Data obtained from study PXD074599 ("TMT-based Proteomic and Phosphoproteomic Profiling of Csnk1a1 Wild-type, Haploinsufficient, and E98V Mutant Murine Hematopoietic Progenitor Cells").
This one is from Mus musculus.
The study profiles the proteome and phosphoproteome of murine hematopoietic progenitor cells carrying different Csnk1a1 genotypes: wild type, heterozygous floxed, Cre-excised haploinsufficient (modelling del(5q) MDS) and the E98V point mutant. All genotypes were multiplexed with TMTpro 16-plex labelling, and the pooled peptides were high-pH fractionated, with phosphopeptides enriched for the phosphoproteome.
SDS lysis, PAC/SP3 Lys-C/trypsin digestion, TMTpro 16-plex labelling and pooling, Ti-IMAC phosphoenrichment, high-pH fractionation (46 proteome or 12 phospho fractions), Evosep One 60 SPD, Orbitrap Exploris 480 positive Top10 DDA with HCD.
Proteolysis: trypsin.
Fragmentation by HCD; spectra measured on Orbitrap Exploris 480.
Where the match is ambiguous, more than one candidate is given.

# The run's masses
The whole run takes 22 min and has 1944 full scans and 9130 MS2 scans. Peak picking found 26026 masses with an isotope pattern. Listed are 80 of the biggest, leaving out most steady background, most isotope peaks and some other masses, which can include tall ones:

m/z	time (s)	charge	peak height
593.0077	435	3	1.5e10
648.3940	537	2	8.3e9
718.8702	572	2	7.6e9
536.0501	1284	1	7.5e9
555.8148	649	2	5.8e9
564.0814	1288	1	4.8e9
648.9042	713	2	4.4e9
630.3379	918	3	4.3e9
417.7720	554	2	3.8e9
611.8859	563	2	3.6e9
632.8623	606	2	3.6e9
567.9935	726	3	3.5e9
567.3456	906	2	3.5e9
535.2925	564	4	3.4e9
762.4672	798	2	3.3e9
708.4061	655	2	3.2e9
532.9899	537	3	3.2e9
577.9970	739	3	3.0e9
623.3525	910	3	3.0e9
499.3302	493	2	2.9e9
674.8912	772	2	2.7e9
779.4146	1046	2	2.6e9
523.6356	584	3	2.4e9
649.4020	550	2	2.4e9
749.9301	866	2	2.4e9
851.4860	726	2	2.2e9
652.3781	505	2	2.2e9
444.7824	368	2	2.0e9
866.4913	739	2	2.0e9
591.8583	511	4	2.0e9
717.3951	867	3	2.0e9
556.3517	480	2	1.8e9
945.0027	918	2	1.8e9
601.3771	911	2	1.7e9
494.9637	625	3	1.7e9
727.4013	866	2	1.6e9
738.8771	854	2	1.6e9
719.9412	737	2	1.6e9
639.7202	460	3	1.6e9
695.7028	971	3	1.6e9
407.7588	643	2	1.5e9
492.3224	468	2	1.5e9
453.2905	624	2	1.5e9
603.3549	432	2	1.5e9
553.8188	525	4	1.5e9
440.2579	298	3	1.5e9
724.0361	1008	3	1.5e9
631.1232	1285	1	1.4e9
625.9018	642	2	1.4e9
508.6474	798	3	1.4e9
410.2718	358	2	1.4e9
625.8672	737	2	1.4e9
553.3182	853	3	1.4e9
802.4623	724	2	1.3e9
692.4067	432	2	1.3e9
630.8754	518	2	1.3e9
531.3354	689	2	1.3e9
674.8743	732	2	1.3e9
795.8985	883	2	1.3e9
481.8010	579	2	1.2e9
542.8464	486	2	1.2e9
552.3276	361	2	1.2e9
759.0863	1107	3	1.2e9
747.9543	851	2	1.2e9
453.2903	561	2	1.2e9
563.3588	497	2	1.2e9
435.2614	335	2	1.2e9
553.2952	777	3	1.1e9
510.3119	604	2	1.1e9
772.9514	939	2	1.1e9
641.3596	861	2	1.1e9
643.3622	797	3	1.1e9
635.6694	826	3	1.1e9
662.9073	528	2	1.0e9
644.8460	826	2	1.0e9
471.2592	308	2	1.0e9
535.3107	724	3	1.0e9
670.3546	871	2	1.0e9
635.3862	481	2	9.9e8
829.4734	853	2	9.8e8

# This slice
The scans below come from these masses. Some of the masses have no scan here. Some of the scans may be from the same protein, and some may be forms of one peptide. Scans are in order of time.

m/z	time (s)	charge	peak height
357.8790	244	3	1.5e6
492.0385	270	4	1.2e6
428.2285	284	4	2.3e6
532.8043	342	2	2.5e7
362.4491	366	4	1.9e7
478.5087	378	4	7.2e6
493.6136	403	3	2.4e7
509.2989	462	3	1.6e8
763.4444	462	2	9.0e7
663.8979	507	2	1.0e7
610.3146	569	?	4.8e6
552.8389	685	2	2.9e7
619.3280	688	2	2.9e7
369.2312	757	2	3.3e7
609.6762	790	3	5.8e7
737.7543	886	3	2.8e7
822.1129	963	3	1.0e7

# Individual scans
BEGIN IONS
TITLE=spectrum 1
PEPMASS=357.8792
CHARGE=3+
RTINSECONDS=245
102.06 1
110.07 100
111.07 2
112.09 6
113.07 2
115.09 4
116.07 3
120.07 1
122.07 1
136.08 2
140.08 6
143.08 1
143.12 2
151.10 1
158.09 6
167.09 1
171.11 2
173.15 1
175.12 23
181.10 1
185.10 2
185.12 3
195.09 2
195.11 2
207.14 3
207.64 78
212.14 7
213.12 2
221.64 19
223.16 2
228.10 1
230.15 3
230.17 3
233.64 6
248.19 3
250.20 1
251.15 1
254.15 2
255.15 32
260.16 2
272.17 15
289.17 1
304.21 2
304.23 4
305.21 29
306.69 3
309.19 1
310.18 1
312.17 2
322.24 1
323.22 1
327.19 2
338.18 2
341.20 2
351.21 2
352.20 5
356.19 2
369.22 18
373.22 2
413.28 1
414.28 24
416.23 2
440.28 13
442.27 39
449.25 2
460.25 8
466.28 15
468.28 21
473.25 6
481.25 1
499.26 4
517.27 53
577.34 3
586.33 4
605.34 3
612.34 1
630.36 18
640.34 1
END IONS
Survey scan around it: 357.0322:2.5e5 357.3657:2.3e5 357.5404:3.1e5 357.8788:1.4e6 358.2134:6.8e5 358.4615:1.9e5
Assigned peaks:
  175.12 y1 +R
  272.17 y2 +P
  373.22 y3 +T
  460.25 y4 +S
  517.27 y5 +G
  630.36 y6 +L
  442.27 b1 +[TMTpro]-H
  221.64 b1++
  306.69 b3++ +LG
  158.09 y1-NH3
  255.15 y2-NH3
  356.19 y3-NH3
  499.26 y5-H2O
  612.34 y6-H2O
  341.20 b4-H2O++
  414.28 a1
  143.12 internal LG-CO
  171.11 internal LG
  110.07 imm(H)
  112.09 imm(R-NH3)
  305.21 cleaved tag
Candidates, best first:
  [TMTpro]-HLGSTPR, 0.99

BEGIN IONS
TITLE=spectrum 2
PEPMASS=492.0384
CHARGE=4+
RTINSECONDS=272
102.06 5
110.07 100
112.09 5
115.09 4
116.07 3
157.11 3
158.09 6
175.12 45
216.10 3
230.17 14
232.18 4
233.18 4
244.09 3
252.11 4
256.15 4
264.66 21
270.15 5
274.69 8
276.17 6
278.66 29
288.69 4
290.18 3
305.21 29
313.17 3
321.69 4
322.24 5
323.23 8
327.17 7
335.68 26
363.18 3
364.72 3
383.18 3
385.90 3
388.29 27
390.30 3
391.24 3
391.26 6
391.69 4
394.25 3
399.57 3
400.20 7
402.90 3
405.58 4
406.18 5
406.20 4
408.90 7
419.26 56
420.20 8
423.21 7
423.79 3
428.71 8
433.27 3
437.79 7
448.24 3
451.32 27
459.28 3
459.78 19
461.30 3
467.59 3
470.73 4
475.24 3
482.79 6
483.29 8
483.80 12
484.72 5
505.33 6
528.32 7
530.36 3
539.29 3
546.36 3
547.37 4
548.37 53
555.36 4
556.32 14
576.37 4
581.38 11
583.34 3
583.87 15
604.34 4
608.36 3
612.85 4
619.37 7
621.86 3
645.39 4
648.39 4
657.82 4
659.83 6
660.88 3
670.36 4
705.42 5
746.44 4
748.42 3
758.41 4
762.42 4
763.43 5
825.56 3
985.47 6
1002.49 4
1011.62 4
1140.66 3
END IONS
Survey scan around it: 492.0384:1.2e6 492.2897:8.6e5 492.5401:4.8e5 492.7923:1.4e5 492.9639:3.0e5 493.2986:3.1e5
Assigned peaks:
  451.32 y1 +K[TMTpro]
  548.37 y2 +P
  274.69 y2++
  555.36 y4++ +EK[TMTpro]
  583.87 y5++ +G
  648.39 y6++ +E
  705.42 y7++ +N
  419.26 b1 +[TMTpro]-N
  556.32 b2 +H
  278.66 b2++
  670.36 b3 +N
  335.68 b3++
  400.20 b4++ +E
  428.71 b5++ +G
  985.47 b6 +E
  530.36 y2-H2O
  546.36 y4-H2O++
  539.29 b2-NH3
  270.15 b2-NH3++
  327.17 b3-NH3++
  391.69 b4-NH3++
  420.20 b5-NH3++
  484.72 b6-NH3++
  391.26 a1
  528.32 a2
  216.10 internal NE-CO
  244.09 internal NE
  252.11 internal HN
  619.37 internal GEK[TMTpro]
  748.42 internal EGEK[TMTpro]
  102.06 imm(E)
  110.07 imm(H)
  305.21 cleaved tag
Candidates, best first:
  [TMTpro]-NHNEGEK[TMTpro]PK[TMTpro], 0.99

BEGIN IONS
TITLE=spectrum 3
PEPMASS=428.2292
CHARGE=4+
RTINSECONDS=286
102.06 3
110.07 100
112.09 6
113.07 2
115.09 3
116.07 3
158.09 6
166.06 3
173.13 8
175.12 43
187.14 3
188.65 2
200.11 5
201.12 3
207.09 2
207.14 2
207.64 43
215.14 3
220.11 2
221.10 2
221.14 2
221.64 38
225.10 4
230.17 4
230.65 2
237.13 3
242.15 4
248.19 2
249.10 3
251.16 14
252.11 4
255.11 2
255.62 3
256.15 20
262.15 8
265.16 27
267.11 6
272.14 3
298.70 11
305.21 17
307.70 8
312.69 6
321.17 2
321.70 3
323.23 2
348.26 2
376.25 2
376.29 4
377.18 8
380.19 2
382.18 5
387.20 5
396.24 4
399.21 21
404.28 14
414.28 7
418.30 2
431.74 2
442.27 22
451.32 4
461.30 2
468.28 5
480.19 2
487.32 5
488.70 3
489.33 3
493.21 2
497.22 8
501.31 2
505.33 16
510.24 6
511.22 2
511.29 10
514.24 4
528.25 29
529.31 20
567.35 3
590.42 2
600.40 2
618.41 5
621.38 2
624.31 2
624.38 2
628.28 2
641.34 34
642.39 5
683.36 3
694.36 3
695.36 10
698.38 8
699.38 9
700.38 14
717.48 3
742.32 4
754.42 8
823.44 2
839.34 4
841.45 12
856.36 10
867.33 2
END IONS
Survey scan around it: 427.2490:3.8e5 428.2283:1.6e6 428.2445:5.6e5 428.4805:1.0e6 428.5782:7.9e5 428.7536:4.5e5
Assigned peaks:
  175.12 y1 +R
  377.18 y3 +SD
  514.24 y4 +H
  628.28 y5 +N
  742.32 y6 +N
  856.36 y7 +N
  497.22 y8++ +H
  404.28 b1 +[TMTpro]-V
  505.33 b2 +T
  618.41 b3 +I
  717.48 b4 +V
  158.09 y1-NH3
  272.14 y2-H2O
  839.34 y7-NH3
  488.70 y8-NH3++
  487.32 b2-H2O
  600.40 b3-H2O
  376.29 a1
  590.42 a3
  480.19 internal HNNN
  110.07 imm(H)
  112.09 imm(R-NH3)
  305.21 cleaved tag
Candidates, best first:
  [TMTpro]-VTIVHNNNHSDR, 0.99

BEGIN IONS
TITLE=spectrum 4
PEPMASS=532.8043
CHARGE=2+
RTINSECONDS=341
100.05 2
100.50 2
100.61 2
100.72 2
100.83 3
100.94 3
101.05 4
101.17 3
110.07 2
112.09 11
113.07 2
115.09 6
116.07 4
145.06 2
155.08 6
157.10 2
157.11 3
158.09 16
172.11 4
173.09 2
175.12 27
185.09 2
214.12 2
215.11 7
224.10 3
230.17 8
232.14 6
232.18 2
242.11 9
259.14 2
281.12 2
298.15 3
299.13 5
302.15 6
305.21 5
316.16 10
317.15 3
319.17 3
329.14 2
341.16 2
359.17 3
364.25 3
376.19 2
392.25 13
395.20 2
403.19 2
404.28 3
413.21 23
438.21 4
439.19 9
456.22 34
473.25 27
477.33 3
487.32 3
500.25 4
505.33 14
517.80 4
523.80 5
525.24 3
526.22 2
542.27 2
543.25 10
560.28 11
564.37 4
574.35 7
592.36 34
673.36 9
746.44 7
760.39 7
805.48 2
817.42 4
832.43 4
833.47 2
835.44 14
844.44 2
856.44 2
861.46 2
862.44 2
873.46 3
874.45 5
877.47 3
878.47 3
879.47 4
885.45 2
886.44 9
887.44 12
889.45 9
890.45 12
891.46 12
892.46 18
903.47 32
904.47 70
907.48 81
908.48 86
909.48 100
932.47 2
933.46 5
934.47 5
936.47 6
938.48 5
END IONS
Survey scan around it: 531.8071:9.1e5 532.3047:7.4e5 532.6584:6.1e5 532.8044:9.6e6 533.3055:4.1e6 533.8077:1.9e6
Assigned peaks:
  175.12 y1 +R
  232.14 y2 +G
  319.17 y3 +S
  376.19 y4 +G
  473.25 y5 +P
  560.28 y6 +S
  673.36 y7 +L
  392.25 b1 +[TMTpro]-S
  505.33 b2 +L
  592.36 b3 +S
  746.44 b5 +PG
  833.47 b6 +S
  157.11 y1-H2O
  158.09 y1-NH3
  215.11 y2-NH3
  302.15 y3-NH3
  359.17 y4-NH3
  456.22 y5-NH3
  542.27 y6-H2O
  543.25 y6-NH3
  487.32 b2-H2O
  574.35 b3-H2O
  364.25 a1
  477.33 a2
  564.37 a3
  805.48 a6
  523.80 p-H2O++
  224.10 internal SPG-H2O
  242.11 internal SPG
  299.13 internal PGSG
  329.14 internal SPGS
  112.09 imm(R-NH3)
  305.21 cleaved tag
Candidates, best first:
  [TMTpro]-SLSPGSGR, 0.99

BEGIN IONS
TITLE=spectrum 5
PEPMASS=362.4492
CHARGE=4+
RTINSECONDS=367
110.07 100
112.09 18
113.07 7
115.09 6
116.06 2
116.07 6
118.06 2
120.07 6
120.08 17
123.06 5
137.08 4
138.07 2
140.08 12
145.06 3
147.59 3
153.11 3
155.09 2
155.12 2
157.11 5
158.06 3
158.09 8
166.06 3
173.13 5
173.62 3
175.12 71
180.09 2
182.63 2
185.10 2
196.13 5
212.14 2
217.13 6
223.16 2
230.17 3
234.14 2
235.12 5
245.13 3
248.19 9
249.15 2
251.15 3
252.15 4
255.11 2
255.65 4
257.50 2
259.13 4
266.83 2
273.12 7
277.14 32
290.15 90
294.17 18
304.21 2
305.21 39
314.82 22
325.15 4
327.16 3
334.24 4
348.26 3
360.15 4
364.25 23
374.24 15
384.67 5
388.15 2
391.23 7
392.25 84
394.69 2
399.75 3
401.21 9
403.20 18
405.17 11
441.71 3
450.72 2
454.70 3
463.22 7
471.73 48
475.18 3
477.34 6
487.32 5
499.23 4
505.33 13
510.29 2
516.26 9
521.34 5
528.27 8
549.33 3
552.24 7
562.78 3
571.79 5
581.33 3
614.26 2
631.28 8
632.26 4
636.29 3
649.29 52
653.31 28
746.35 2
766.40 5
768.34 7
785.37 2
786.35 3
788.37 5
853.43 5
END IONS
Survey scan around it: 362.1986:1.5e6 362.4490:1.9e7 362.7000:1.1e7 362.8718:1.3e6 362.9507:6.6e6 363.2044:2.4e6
Assigned peaks:
  175.12 y1 +R
  290.15 y2 +D
  405.17 y3 +D
  552.24 y4 +F
  649.29 y5 +P
  325.15 y5++
  403.20 y6++ +R
  471.73 y7++ +H
  314.82 y7+++
  528.27 y8++ +L
  392.25 b1 +[TMTpro]-S
  505.33 b2 +L
  399.75 b4++ +HR
  266.83 b4+++
  157.11 y1-H2O
  158.09 y1-NH3
  273.12 y2-NH3
  388.15 y3-NH3
  631.28 y5-H2O
  632.26 y5-NH3
  788.37 y6-NH3
  394.69 y6-NH3++
  463.22 y7-NH3++
  487.32 b2-H2O
  391.23 b4-NH3++
  364.25 a1
  477.34 a2
  217.13 internal PF-CO
  223.16 internal LH-CO
  245.13 internal PF
  251.15 internal LH
  294.17 internal HR
  360.15 internal PFD
  475.18 internal PFDD
  516.26 internal RPFD
  110.07 imm(H)
  112.09 imm(R-NH3)
  120.08 imm(F)
  305.21 cleaved tag
Candidates, best first:
  [TMTpro]-SLHRPFDDR, 0.99

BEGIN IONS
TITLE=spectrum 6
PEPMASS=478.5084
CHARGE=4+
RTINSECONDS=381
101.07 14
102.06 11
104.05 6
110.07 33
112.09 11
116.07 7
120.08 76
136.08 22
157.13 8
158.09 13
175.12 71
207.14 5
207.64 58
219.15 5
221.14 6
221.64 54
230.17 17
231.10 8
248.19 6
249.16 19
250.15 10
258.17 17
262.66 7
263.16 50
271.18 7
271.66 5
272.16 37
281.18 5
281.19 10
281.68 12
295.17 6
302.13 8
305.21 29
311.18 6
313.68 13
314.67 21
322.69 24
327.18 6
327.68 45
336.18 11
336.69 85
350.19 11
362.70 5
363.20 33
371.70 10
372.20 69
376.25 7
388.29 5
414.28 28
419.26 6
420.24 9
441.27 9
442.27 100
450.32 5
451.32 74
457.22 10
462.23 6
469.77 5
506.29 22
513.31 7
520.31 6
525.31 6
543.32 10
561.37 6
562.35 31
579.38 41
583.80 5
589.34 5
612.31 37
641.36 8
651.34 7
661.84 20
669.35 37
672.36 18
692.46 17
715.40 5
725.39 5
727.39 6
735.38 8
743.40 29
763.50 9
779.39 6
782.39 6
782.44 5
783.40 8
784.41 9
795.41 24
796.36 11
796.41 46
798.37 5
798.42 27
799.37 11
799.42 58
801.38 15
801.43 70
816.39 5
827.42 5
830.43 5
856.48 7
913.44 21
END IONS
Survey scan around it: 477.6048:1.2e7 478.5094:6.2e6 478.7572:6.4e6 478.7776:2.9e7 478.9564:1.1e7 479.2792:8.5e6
Assigned peaks:
  175.12 y1 +R
  462.23 y4 +TGE
  816.39 y7 +PQE
  913.44 y8 +P
  457.22 y8++
  583.80 y10++ +PR
  612.31 y11++ +G
  661.84 y12++ +V
  735.38 y13++ +F
  442.27 b1 +[TMTpro]-H
  221.64 b1++
  589.34 b2 +F
  295.17 b2++
  158.09 y1-NH3
  798.37 y7-H2O
  414.28 a1
  311.18 internal GPR
  101.07 imm(Q)
  102.06 imm(E)
  110.07 imm(H)
  112.09 imm(R-NH3)
  120.08 imm(F)
  305.21 cleaved tag
Candidates, best first:
  [TMTpro]-HFVGPRPPQETGER, 0.99

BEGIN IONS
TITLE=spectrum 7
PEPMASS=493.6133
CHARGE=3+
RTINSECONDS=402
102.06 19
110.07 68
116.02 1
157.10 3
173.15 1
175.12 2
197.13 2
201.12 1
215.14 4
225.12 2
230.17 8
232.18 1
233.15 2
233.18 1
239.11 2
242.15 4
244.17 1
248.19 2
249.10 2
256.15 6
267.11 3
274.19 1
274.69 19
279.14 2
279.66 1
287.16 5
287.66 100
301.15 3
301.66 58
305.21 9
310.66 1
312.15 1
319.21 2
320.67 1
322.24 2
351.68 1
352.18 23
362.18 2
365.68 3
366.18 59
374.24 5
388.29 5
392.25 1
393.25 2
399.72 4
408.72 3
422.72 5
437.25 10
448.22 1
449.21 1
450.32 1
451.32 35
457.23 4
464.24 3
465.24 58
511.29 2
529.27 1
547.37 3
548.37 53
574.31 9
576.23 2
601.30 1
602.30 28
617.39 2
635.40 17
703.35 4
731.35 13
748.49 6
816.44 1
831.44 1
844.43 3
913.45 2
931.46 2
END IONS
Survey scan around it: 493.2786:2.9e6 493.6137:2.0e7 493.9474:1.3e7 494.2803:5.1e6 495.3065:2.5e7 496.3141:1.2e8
Assigned peaks:
  451.32 y1 +K[TMTpro]
  548.37 y2 +P
  274.69 y2++
  635.40 y3 +S
  748.49 y4 +L
  465.24 b1 +[TMTpro]-C[Carbamidomethyl]
  602.30 b2 +H
  301.66 b2++
  731.35 b3 +E
  366.18 b3++
  844.43 b4 +L
  422.72 b4++
  931.46 b5 +S
  617.39 y3-H2O
  913.45 b5-H2O
  457.23 b5-H2O++
  437.25 a1
  574.31 a2
  703.35 a3
  816.44 a4
  201.12 internal LS
  239.11 internal HE-CO
  249.10 internal HE-H2O
  267.11 internal HE
  102.06 imm(E)
  110.07 imm(H)
  305.21 cleaved tag
Candidates, best first:
  [TMTpro]-C[Carbamidomethyl]HELSPK[TMTpro], 0.99

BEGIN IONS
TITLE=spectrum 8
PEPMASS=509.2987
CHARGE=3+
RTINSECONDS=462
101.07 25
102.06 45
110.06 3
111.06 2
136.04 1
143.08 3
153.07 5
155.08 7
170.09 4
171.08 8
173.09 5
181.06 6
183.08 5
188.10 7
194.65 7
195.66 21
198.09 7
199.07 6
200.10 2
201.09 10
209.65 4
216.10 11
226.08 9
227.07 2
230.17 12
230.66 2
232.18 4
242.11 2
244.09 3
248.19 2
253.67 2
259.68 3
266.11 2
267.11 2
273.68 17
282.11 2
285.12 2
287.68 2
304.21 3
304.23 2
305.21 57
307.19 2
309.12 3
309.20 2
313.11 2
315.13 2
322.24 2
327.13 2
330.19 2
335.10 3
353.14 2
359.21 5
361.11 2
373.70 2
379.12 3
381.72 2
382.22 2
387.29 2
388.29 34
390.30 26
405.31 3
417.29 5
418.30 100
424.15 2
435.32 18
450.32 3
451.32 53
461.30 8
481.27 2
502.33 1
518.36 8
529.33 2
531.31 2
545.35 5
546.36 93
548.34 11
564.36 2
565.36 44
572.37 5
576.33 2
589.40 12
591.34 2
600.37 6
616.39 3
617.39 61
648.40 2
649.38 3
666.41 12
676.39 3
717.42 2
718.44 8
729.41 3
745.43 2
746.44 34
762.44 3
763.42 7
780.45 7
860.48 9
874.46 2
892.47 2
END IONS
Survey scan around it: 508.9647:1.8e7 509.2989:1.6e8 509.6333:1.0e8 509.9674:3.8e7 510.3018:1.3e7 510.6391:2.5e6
Assigned peaks:
  451.32 y1 +K[TMTpro]
  565.36 y2 +N
  666.41 y3 +T
  780.45 y4 +N
  418.30 b1 +[TMTpro]-I
  546.36 b2 +Q
  617.39 b3 +A
  746.44 b4 +E
  860.48 b5 +N
  548.34 y2-NH3
  648.40 y3-H2O
  649.38 y3-NH3
  762.44 y4-H2O
  763.42 y4-NH3
  381.72 y4-H2O++
  382.22 y4-NH3++
  892.47 y5-NH3
  529.33 b2-NH3
  600.37 b3-NH3
  729.41 b4-NH3
  390.30 a1
  518.36 a2
  589.40 a3
  718.44 a4
  173.09 internal AE-CO
  183.08 internal AE-H2O
  188.10 internal NT-CO
  198.09 internal NT-H2O
  200.10 internal QA
  201.09 internal AE
  216.10 internal NT
  226.08 internal EN-H2O
  244.09 internal EN
  315.13 internal AEN
  101.07 imm(Q)
  102.06 imm(E)
  305.21 cleaved tag
Candidates, best first:
  [TMTpro]-IQAENTNK[TMTpro], 0.99

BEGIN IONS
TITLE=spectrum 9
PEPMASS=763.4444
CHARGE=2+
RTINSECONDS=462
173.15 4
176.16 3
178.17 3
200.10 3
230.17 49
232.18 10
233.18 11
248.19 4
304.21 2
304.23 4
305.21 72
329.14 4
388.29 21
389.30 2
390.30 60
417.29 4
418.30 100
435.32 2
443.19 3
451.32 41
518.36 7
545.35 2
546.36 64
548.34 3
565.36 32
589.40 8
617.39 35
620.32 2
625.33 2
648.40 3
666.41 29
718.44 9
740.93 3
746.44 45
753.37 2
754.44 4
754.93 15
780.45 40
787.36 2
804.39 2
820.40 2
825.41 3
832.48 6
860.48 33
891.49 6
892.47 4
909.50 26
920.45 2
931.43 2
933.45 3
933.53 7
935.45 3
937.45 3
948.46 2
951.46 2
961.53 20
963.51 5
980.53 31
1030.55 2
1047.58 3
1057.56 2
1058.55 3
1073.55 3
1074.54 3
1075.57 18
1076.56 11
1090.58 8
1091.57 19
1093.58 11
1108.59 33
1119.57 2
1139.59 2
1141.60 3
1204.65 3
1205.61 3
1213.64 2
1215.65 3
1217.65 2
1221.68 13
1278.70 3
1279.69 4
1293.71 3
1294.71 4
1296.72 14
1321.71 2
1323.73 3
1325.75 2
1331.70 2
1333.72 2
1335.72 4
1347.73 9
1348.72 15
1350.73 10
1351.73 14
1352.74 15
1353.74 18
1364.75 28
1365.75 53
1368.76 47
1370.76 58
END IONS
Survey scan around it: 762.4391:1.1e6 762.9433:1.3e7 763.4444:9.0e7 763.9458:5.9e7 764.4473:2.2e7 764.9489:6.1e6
The same neutral mass as scan 8, in a different charge state and at about the same time. Recurring here: scan 8's b2, b3, b4, b5, y1, y2, y3 and y4.
Assigned peaks:
  451.32 y1 +K[TMTpro]
  565.36 y2 +N
  666.41 y3 +T
  780.45 y4 +N
  909.50 y5 +E
  980.53 y6 +A
  1108.59 y7 +Q
  418.30 b1 +[TMTpro]-I
  546.36 b2 +Q
  617.39 b3 +A
  746.44 b4 +E
  860.48 b5 +N
  961.53 b6 +T
  1075.57 b7 +N
  548.34 y2-NH3
  648.40 y3-H2O
  891.49 y5-H2O
  892.47 y5-NH3
  963.51 y6-NH3
  1090.58 y7-H2O
  1091.57 y7-NH3
  1057.56 b7-H2O
  1058.55 b7-NH3
  390.30 a1
  518.36 a2
  589.40 a3
  718.44 a4
  832.48 a5
  933.53 a6
  1047.58 a7
  754.44 p-H2O++
  754.93 p-NH3++
  200.10 internal QA
  329.14 internal QAE
  443.19 internal QAEN
  305.21 cleaved tag
Candidates, best first:
  [TMTpro]-IQAENTNK[TMTpro], 0.99

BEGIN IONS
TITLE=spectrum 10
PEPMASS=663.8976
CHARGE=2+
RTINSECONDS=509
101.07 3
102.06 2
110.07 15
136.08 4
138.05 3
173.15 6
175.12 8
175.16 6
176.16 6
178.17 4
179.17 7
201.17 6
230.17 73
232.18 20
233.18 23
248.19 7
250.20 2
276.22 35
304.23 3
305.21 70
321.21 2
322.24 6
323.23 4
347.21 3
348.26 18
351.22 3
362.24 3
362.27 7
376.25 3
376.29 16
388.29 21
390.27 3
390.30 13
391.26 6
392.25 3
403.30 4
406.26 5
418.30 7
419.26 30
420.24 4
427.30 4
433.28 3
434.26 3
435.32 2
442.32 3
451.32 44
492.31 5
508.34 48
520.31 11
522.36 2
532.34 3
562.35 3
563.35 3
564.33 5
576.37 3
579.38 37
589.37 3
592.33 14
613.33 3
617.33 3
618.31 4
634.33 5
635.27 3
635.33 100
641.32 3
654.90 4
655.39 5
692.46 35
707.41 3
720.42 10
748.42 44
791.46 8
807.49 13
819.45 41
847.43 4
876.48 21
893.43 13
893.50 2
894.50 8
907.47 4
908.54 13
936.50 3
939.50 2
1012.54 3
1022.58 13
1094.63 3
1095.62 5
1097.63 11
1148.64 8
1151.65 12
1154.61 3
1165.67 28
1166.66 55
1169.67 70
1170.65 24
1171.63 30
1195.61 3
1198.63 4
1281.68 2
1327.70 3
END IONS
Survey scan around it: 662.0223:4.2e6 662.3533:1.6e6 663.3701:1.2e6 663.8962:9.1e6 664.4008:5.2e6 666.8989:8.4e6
Assigned peaks:
  451.32 y1 +K[TMTpro]
  508.34 y2 +G
  579.38 y3 +A
  692.46 y4 +L
  807.49 y5 +D
  908.54 y6 +T
  419.26 b1 +[TMTpro]-N
  520.31 b2 +T
  635.33 b3 +D
  748.42 b4 +L
  819.45 b5 +A
  876.48 b6 +G
  562.35 y3-NH3
  617.33 b3-H2O
  618.31 b3-NH3
  391.26 a1
  492.31 a2
  720.42 a4
  791.46 a5
  654.90 p-H2O++
  655.39 p-NH3++
  305.21 cleaved tag
Candidates, best first:
  [TMTpro]-NTDLAGK[TMTpro], 0.95

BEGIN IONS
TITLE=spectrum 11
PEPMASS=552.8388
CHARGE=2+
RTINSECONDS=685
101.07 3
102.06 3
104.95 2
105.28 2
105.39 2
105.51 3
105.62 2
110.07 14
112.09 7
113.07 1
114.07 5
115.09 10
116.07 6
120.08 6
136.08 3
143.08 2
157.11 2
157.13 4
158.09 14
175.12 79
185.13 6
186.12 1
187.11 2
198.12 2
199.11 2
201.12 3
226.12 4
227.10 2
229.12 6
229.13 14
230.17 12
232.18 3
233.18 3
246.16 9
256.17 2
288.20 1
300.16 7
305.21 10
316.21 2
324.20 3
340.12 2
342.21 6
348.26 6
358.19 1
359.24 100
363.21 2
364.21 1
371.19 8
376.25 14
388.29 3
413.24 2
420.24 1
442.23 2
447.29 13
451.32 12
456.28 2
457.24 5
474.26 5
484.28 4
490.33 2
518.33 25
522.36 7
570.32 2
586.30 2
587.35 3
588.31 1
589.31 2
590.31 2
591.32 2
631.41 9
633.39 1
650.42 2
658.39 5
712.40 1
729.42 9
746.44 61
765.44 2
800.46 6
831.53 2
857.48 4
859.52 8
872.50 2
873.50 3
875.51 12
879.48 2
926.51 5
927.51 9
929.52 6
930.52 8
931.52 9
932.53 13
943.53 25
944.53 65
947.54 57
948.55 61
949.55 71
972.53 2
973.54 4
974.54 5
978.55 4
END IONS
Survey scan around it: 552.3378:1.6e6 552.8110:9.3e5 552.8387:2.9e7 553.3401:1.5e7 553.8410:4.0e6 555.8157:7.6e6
Assigned peaks:
  175.12 y1 +R
  246.16 y2 +A
  359.24 y3 +L
  474.26 y4 +D
  587.35 y5 +L
  658.39 y6 +A
  729.42 y7 +A
  376.25 b1 +[TMTpro]-A
  447.29 b2 +A
  518.33 b3 +A
  631.41 b4 +L
  746.44 b5 +D
  859.52 b6 +L
  157.11 y1-H2O
  158.09 y1-NH3
  229.13 y2-NH3
  342.21 y3-NH3
  457.24 y4-NH3
  570.32 y5-NH3
  712.40 y7-NH3
  348.26 a1
  490.33 a3
  831.53 a6
  256.17 internal AAL
  300.16 internal ALD
  371.19 internal AALD
  413.24 internal ALDL
  112.09 imm(R-NH3)
  305.21 cleaved tag
Candidates, best first:
  [TMTpro]-AAALDLAR, 0.99

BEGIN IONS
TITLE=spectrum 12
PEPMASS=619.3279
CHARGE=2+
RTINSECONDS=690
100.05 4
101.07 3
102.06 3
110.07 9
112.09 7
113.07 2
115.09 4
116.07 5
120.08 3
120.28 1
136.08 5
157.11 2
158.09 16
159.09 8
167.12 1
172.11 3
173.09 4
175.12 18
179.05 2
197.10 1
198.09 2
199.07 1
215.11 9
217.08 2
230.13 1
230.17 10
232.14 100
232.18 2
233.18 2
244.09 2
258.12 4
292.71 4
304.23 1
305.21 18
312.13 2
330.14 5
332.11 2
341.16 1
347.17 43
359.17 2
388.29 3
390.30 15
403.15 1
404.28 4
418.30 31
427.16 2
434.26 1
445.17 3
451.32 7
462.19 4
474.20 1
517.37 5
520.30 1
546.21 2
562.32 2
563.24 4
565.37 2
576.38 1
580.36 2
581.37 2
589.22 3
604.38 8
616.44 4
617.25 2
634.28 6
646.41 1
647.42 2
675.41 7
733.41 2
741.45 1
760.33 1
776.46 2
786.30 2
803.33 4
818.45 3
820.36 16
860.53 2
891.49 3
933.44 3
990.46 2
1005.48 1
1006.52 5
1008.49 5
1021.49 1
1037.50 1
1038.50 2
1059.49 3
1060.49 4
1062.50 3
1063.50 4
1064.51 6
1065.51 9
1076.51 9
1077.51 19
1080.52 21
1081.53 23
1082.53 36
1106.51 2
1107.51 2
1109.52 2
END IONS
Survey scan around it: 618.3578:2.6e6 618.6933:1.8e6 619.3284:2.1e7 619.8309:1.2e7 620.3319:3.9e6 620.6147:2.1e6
Assigned peaks:
  175.12 y1 +R
  232.14 y2 +G
  347.17 y3 +D
  462.19 y4 +D
  563.24 y5 +T
  634.28 y6 +A
  820.36 y7 +W
  418.30 b1 +[TMTpro]-I
  604.38 b2 +W
  675.41 b3 +A
  776.46 b4 +T
  891.49 b5 +D
  1006.52 b6 +D
  157.11 y1-H2O
  158.09 y1-NH3
  215.11 y2-NH3
  330.14 y3-NH3
  445.17 y4-NH3
  546.21 y5-NH3
  617.25 y6-NH3
  803.33 y7-NH3
  390.30 a1
  576.38 a2
  647.42 a3
  173.09 internal AT
  199.07 internal TD-H2O
  217.08 internal TD
  230.13 internal WA-CO
  258.12 internal WA
  332.11 internal TDD
  341.16 internal WAT-H2O
  359.17 internal WAT
  403.15 internal ATDD
  474.20 internal WATD
  112.09 imm(R-NH3)
  159.09 imm(W)
  305.21 cleaved tag
Candidates, best first:
  [TMTpro]-IWATDDGR, 0.99

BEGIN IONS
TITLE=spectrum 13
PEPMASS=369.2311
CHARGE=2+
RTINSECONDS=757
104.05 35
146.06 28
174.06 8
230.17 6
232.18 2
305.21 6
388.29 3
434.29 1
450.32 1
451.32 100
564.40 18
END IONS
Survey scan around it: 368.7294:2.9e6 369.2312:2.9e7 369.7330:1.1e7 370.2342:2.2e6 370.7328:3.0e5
Assigned peaks: no assignments
Candidates, best first: no reliable match

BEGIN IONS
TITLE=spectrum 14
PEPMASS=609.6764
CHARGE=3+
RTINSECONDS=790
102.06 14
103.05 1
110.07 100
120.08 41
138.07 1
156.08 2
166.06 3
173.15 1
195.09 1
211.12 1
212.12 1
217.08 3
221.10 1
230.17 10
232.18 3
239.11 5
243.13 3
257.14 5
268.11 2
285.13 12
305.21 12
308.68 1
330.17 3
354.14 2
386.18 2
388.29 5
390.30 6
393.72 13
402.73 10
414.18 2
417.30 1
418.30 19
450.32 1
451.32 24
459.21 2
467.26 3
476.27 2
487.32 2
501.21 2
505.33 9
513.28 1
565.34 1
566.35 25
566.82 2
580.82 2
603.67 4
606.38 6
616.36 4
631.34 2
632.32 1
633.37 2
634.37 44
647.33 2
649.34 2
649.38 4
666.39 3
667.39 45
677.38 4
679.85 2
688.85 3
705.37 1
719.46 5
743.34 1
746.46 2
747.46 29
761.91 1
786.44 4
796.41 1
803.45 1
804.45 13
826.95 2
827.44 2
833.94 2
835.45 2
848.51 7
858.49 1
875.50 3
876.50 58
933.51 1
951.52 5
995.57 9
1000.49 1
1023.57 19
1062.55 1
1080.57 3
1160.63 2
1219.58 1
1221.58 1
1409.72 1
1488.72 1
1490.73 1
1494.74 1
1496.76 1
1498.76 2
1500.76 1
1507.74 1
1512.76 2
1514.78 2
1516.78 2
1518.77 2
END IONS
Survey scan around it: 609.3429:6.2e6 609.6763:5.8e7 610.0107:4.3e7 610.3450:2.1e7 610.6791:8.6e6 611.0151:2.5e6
Assigned peaks:
  451.32 y1 +K[TMTpro]
  566.35 y2 +D
  667.39 y3 +T
  804.45 y4 +H
  402.73 y4++
  951.52 y5 +F
  476.27 y5++
  1080.57 y6 +E
  1409.72 y9 +SEL
  705.37 y9++
  418.30 b1 +[TMTpro]-I
  505.33 b2 +S
  634.37 b3 +E
  747.46 b4 +L
  876.50 b5 +E
  1023.57 b6 +F
  1160.63 b7 +H
  580.82 b7++
  631.34 b8++ +T
  688.85 b9++ +D
  649.38 y3-H2O
  786.44 y4-H2O
  393.72 y4-H2O++
  933.51 y5-H2O
  467.26 y5-H2O++
  1062.55 y6-H2O
  487.32 b2-H2O
  616.36 b3-H2O
  858.49 b5-H2O
  679.85 b9-H2O++
  390.30 a1
  606.38 a3
  719.46 a4
  848.51 a5
  995.57 a6
  603.67 p-H2O+++
  211.12 internal HT-CO
  217.08 internal SE
  221.10 internal HT-H2O
  239.11 internal HT
  243.13 internal EL
  257.14 internal FH-CO
  285.13 internal FH
  330.17 internal SEL
  354.14 internal HTD
  386.18 internal FHT
  414.18 internal EFH
  459.21 internal SELE
  501.21 internal FHTD
  102.06 imm(E)
  110.07 imm(H)
  120.08 imm(F)
  305.21 cleaved tag
Candidates, best first:
  [TMTpro]-ISELEFHTDK[TMTpro], 0.99

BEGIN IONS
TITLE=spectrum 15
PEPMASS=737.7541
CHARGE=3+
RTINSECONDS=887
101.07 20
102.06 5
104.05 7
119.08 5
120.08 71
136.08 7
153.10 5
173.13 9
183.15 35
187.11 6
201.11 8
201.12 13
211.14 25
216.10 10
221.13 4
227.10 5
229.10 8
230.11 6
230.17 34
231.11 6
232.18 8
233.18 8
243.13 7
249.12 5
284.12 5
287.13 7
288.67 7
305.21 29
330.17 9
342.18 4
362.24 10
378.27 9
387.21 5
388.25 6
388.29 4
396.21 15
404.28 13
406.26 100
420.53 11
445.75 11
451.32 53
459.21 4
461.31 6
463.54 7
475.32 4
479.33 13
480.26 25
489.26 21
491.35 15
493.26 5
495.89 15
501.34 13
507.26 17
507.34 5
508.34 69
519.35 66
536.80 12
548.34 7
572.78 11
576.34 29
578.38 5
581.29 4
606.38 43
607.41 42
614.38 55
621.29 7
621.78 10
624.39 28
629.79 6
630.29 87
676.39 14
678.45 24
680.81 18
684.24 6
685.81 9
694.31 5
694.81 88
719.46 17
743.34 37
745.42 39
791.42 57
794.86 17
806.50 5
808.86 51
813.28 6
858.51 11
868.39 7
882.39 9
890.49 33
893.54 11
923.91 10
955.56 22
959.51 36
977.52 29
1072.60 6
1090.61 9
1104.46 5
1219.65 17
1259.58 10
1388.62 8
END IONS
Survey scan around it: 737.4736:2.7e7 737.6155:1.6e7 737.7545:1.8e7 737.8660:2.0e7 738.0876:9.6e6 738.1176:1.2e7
Assigned peaks:
  451.32 y1 +K[TMTpro]
  508.34 y2 +G
  607.41 y3 +V
  678.45 y4 +A
  806.50 y5 +Q
  893.54 y6 +S
  404.28 b1 +[TMTpro]-V
  461.31 b2 +G
  548.34 b3 +S
  676.39 b4 +Q
  791.42 b5 +D
  890.49 b6 +V
  977.52 b7 +S
  1090.61 b8 +L
  1219.65 b9 +E
  959.51 b7-H2O
  1072.60 b8-H2O
  287.13 internal SQA
  330.17 internal SLE
  101.07 imm(Q)
  102.06 imm(E)
  305.21 cleaved tag
Candidates, best first:
  [TMTpro]-VGSQDVSLEVSQAVGK[TMTpro], 0.99

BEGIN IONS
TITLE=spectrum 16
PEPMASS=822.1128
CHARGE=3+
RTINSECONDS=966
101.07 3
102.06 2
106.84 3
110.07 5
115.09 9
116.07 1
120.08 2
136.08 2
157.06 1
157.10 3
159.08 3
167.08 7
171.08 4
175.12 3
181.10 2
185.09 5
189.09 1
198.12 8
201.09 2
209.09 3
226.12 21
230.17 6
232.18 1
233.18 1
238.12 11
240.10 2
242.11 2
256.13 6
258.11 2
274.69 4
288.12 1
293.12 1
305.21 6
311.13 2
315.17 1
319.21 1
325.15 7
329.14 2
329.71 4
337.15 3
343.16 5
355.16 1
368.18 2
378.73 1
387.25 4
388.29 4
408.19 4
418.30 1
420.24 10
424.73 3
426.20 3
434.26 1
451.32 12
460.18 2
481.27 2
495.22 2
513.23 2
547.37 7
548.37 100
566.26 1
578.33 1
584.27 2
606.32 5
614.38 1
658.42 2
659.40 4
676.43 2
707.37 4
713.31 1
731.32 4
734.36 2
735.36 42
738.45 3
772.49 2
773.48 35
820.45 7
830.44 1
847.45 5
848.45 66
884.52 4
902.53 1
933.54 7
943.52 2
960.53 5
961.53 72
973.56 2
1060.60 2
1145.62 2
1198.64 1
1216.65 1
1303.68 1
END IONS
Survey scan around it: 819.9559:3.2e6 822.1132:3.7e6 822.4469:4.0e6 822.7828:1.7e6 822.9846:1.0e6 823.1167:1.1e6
Assigned peaks:
  451.32 y1 +K[TMTpro]
  548.37 y2 +P
  274.69 y2++
  676.43 y3 +Q
  773.48 y4 +P
  387.25 y4++
  902.53 y5 +E
  973.56 y6 +A
  1060.60 y7 +S
  420.24 b1 +[TMTpro]-D
  606.32 b2 +W
  735.36 b3 +E
  848.45 b4 +L
  961.53 b5 +L
  1145.62 b7 +PS
  1216.65 b8 +A
  1303.68 b9 +S
  658.42 y3-H2O
  659.40 y3-NH3
  378.73 y4-NH3++
  884.52 y5-H2O
  830.44 b4-H2O
  943.52 b5-H2O
  1198.64 b8-H2O
  578.33 a2
  707.37 a3
  820.45 a4
  933.54 a5
  157.10 internal PS-CO
  159.08 internal SA
  167.08 internal PS-H2O
  171.08 internal ST-H2O
  185.09 internal PS
  189.09 internal ST
  198.12 internal PQ-CO
  201.09 internal AE
  226.12 internal PQ
  238.12 internal PSA-H2O
  256.13 internal PSA
  288.12 internal SAE
  337.15 internal EPQ-H2O
  343.16 internal PSAS
  355.16 internal EPQ
  426.20 internal AEPQ
  101.07 imm(Q)
  102.06 imm(E)
  305.21 cleaved tag
Candidates, best first:
  [TMTpro]-DWELLPSASTSAEPQPK[TMTpro], 0.99

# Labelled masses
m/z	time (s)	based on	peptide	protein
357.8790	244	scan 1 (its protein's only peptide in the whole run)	[TMTpro]-HLGSTPR	Dhx38 (rests on one peptide)
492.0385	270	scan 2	[TMTpro]-NHNEGEK[TMTpro]PK[TMTpro]	Jmjd1c
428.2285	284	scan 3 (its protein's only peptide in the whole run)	[TMTpro]-VTIVHNNNHSDR	Neurl4 (rests on one peptide)
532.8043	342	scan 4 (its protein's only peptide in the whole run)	[TMTpro]-SLSPGSGR	Ube4b (rests on one peptide)
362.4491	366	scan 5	[TMTpro]-SLHRPFDDR	Arhgef2
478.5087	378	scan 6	[TMTpro]-HFVGPRPPQETGER	Jmjd1c
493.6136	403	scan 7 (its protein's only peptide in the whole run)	[TMTpro]-C[Carbamidomethyl]HELSPK[TMTpro]	Tes (rests on one peptide)
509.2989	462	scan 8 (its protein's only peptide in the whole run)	[TMTpro]-IQAENTNK[TMTpro]	Bcap29 (rests on one peptide)
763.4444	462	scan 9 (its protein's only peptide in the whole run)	[TMTpro]-IQAENTNK[TMTpro]	Bcap29 (rests on one peptide)
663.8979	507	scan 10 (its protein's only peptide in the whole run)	[TMTpro]-NTDLAGK[TMTpro]	Hpgds (rests on one peptide)
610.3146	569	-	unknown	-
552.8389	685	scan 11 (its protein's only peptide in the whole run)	[TMTpro]-AAALDLAR	Sh2b1 (rests on one peptide)
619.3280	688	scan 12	[TMTpro]-IWATDDGR	Phip (or a close relative)
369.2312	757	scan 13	unknown	-
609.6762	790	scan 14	[TMTpro]-ISELEFHTDK[TMTpro]	Phip
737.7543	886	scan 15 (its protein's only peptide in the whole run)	[TMTpro]-VGSQDVSLEVSQAVGK[TMTpro]	Tent4b (rests on one peptide)
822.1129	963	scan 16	[TMTpro]-DWELLPSASTSAEPQPK[TMTpro]	Prrc2a

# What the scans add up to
- Scans 2 and 6: 2 peptides of Probable JmjC domain-containing histone demethylation protein 2C (Jmjd1c, Q69ZK6). These scans cover residues 261-269 and 814-827 of its 2350 residues.
- Scans 12 and 14: 2 peptides of PH-interacting protein (Phip, Q8VDD9). These scans cover residues 209-216 and 358-367 of its 1821 residues. 1 of the peptides could also come from a close relative.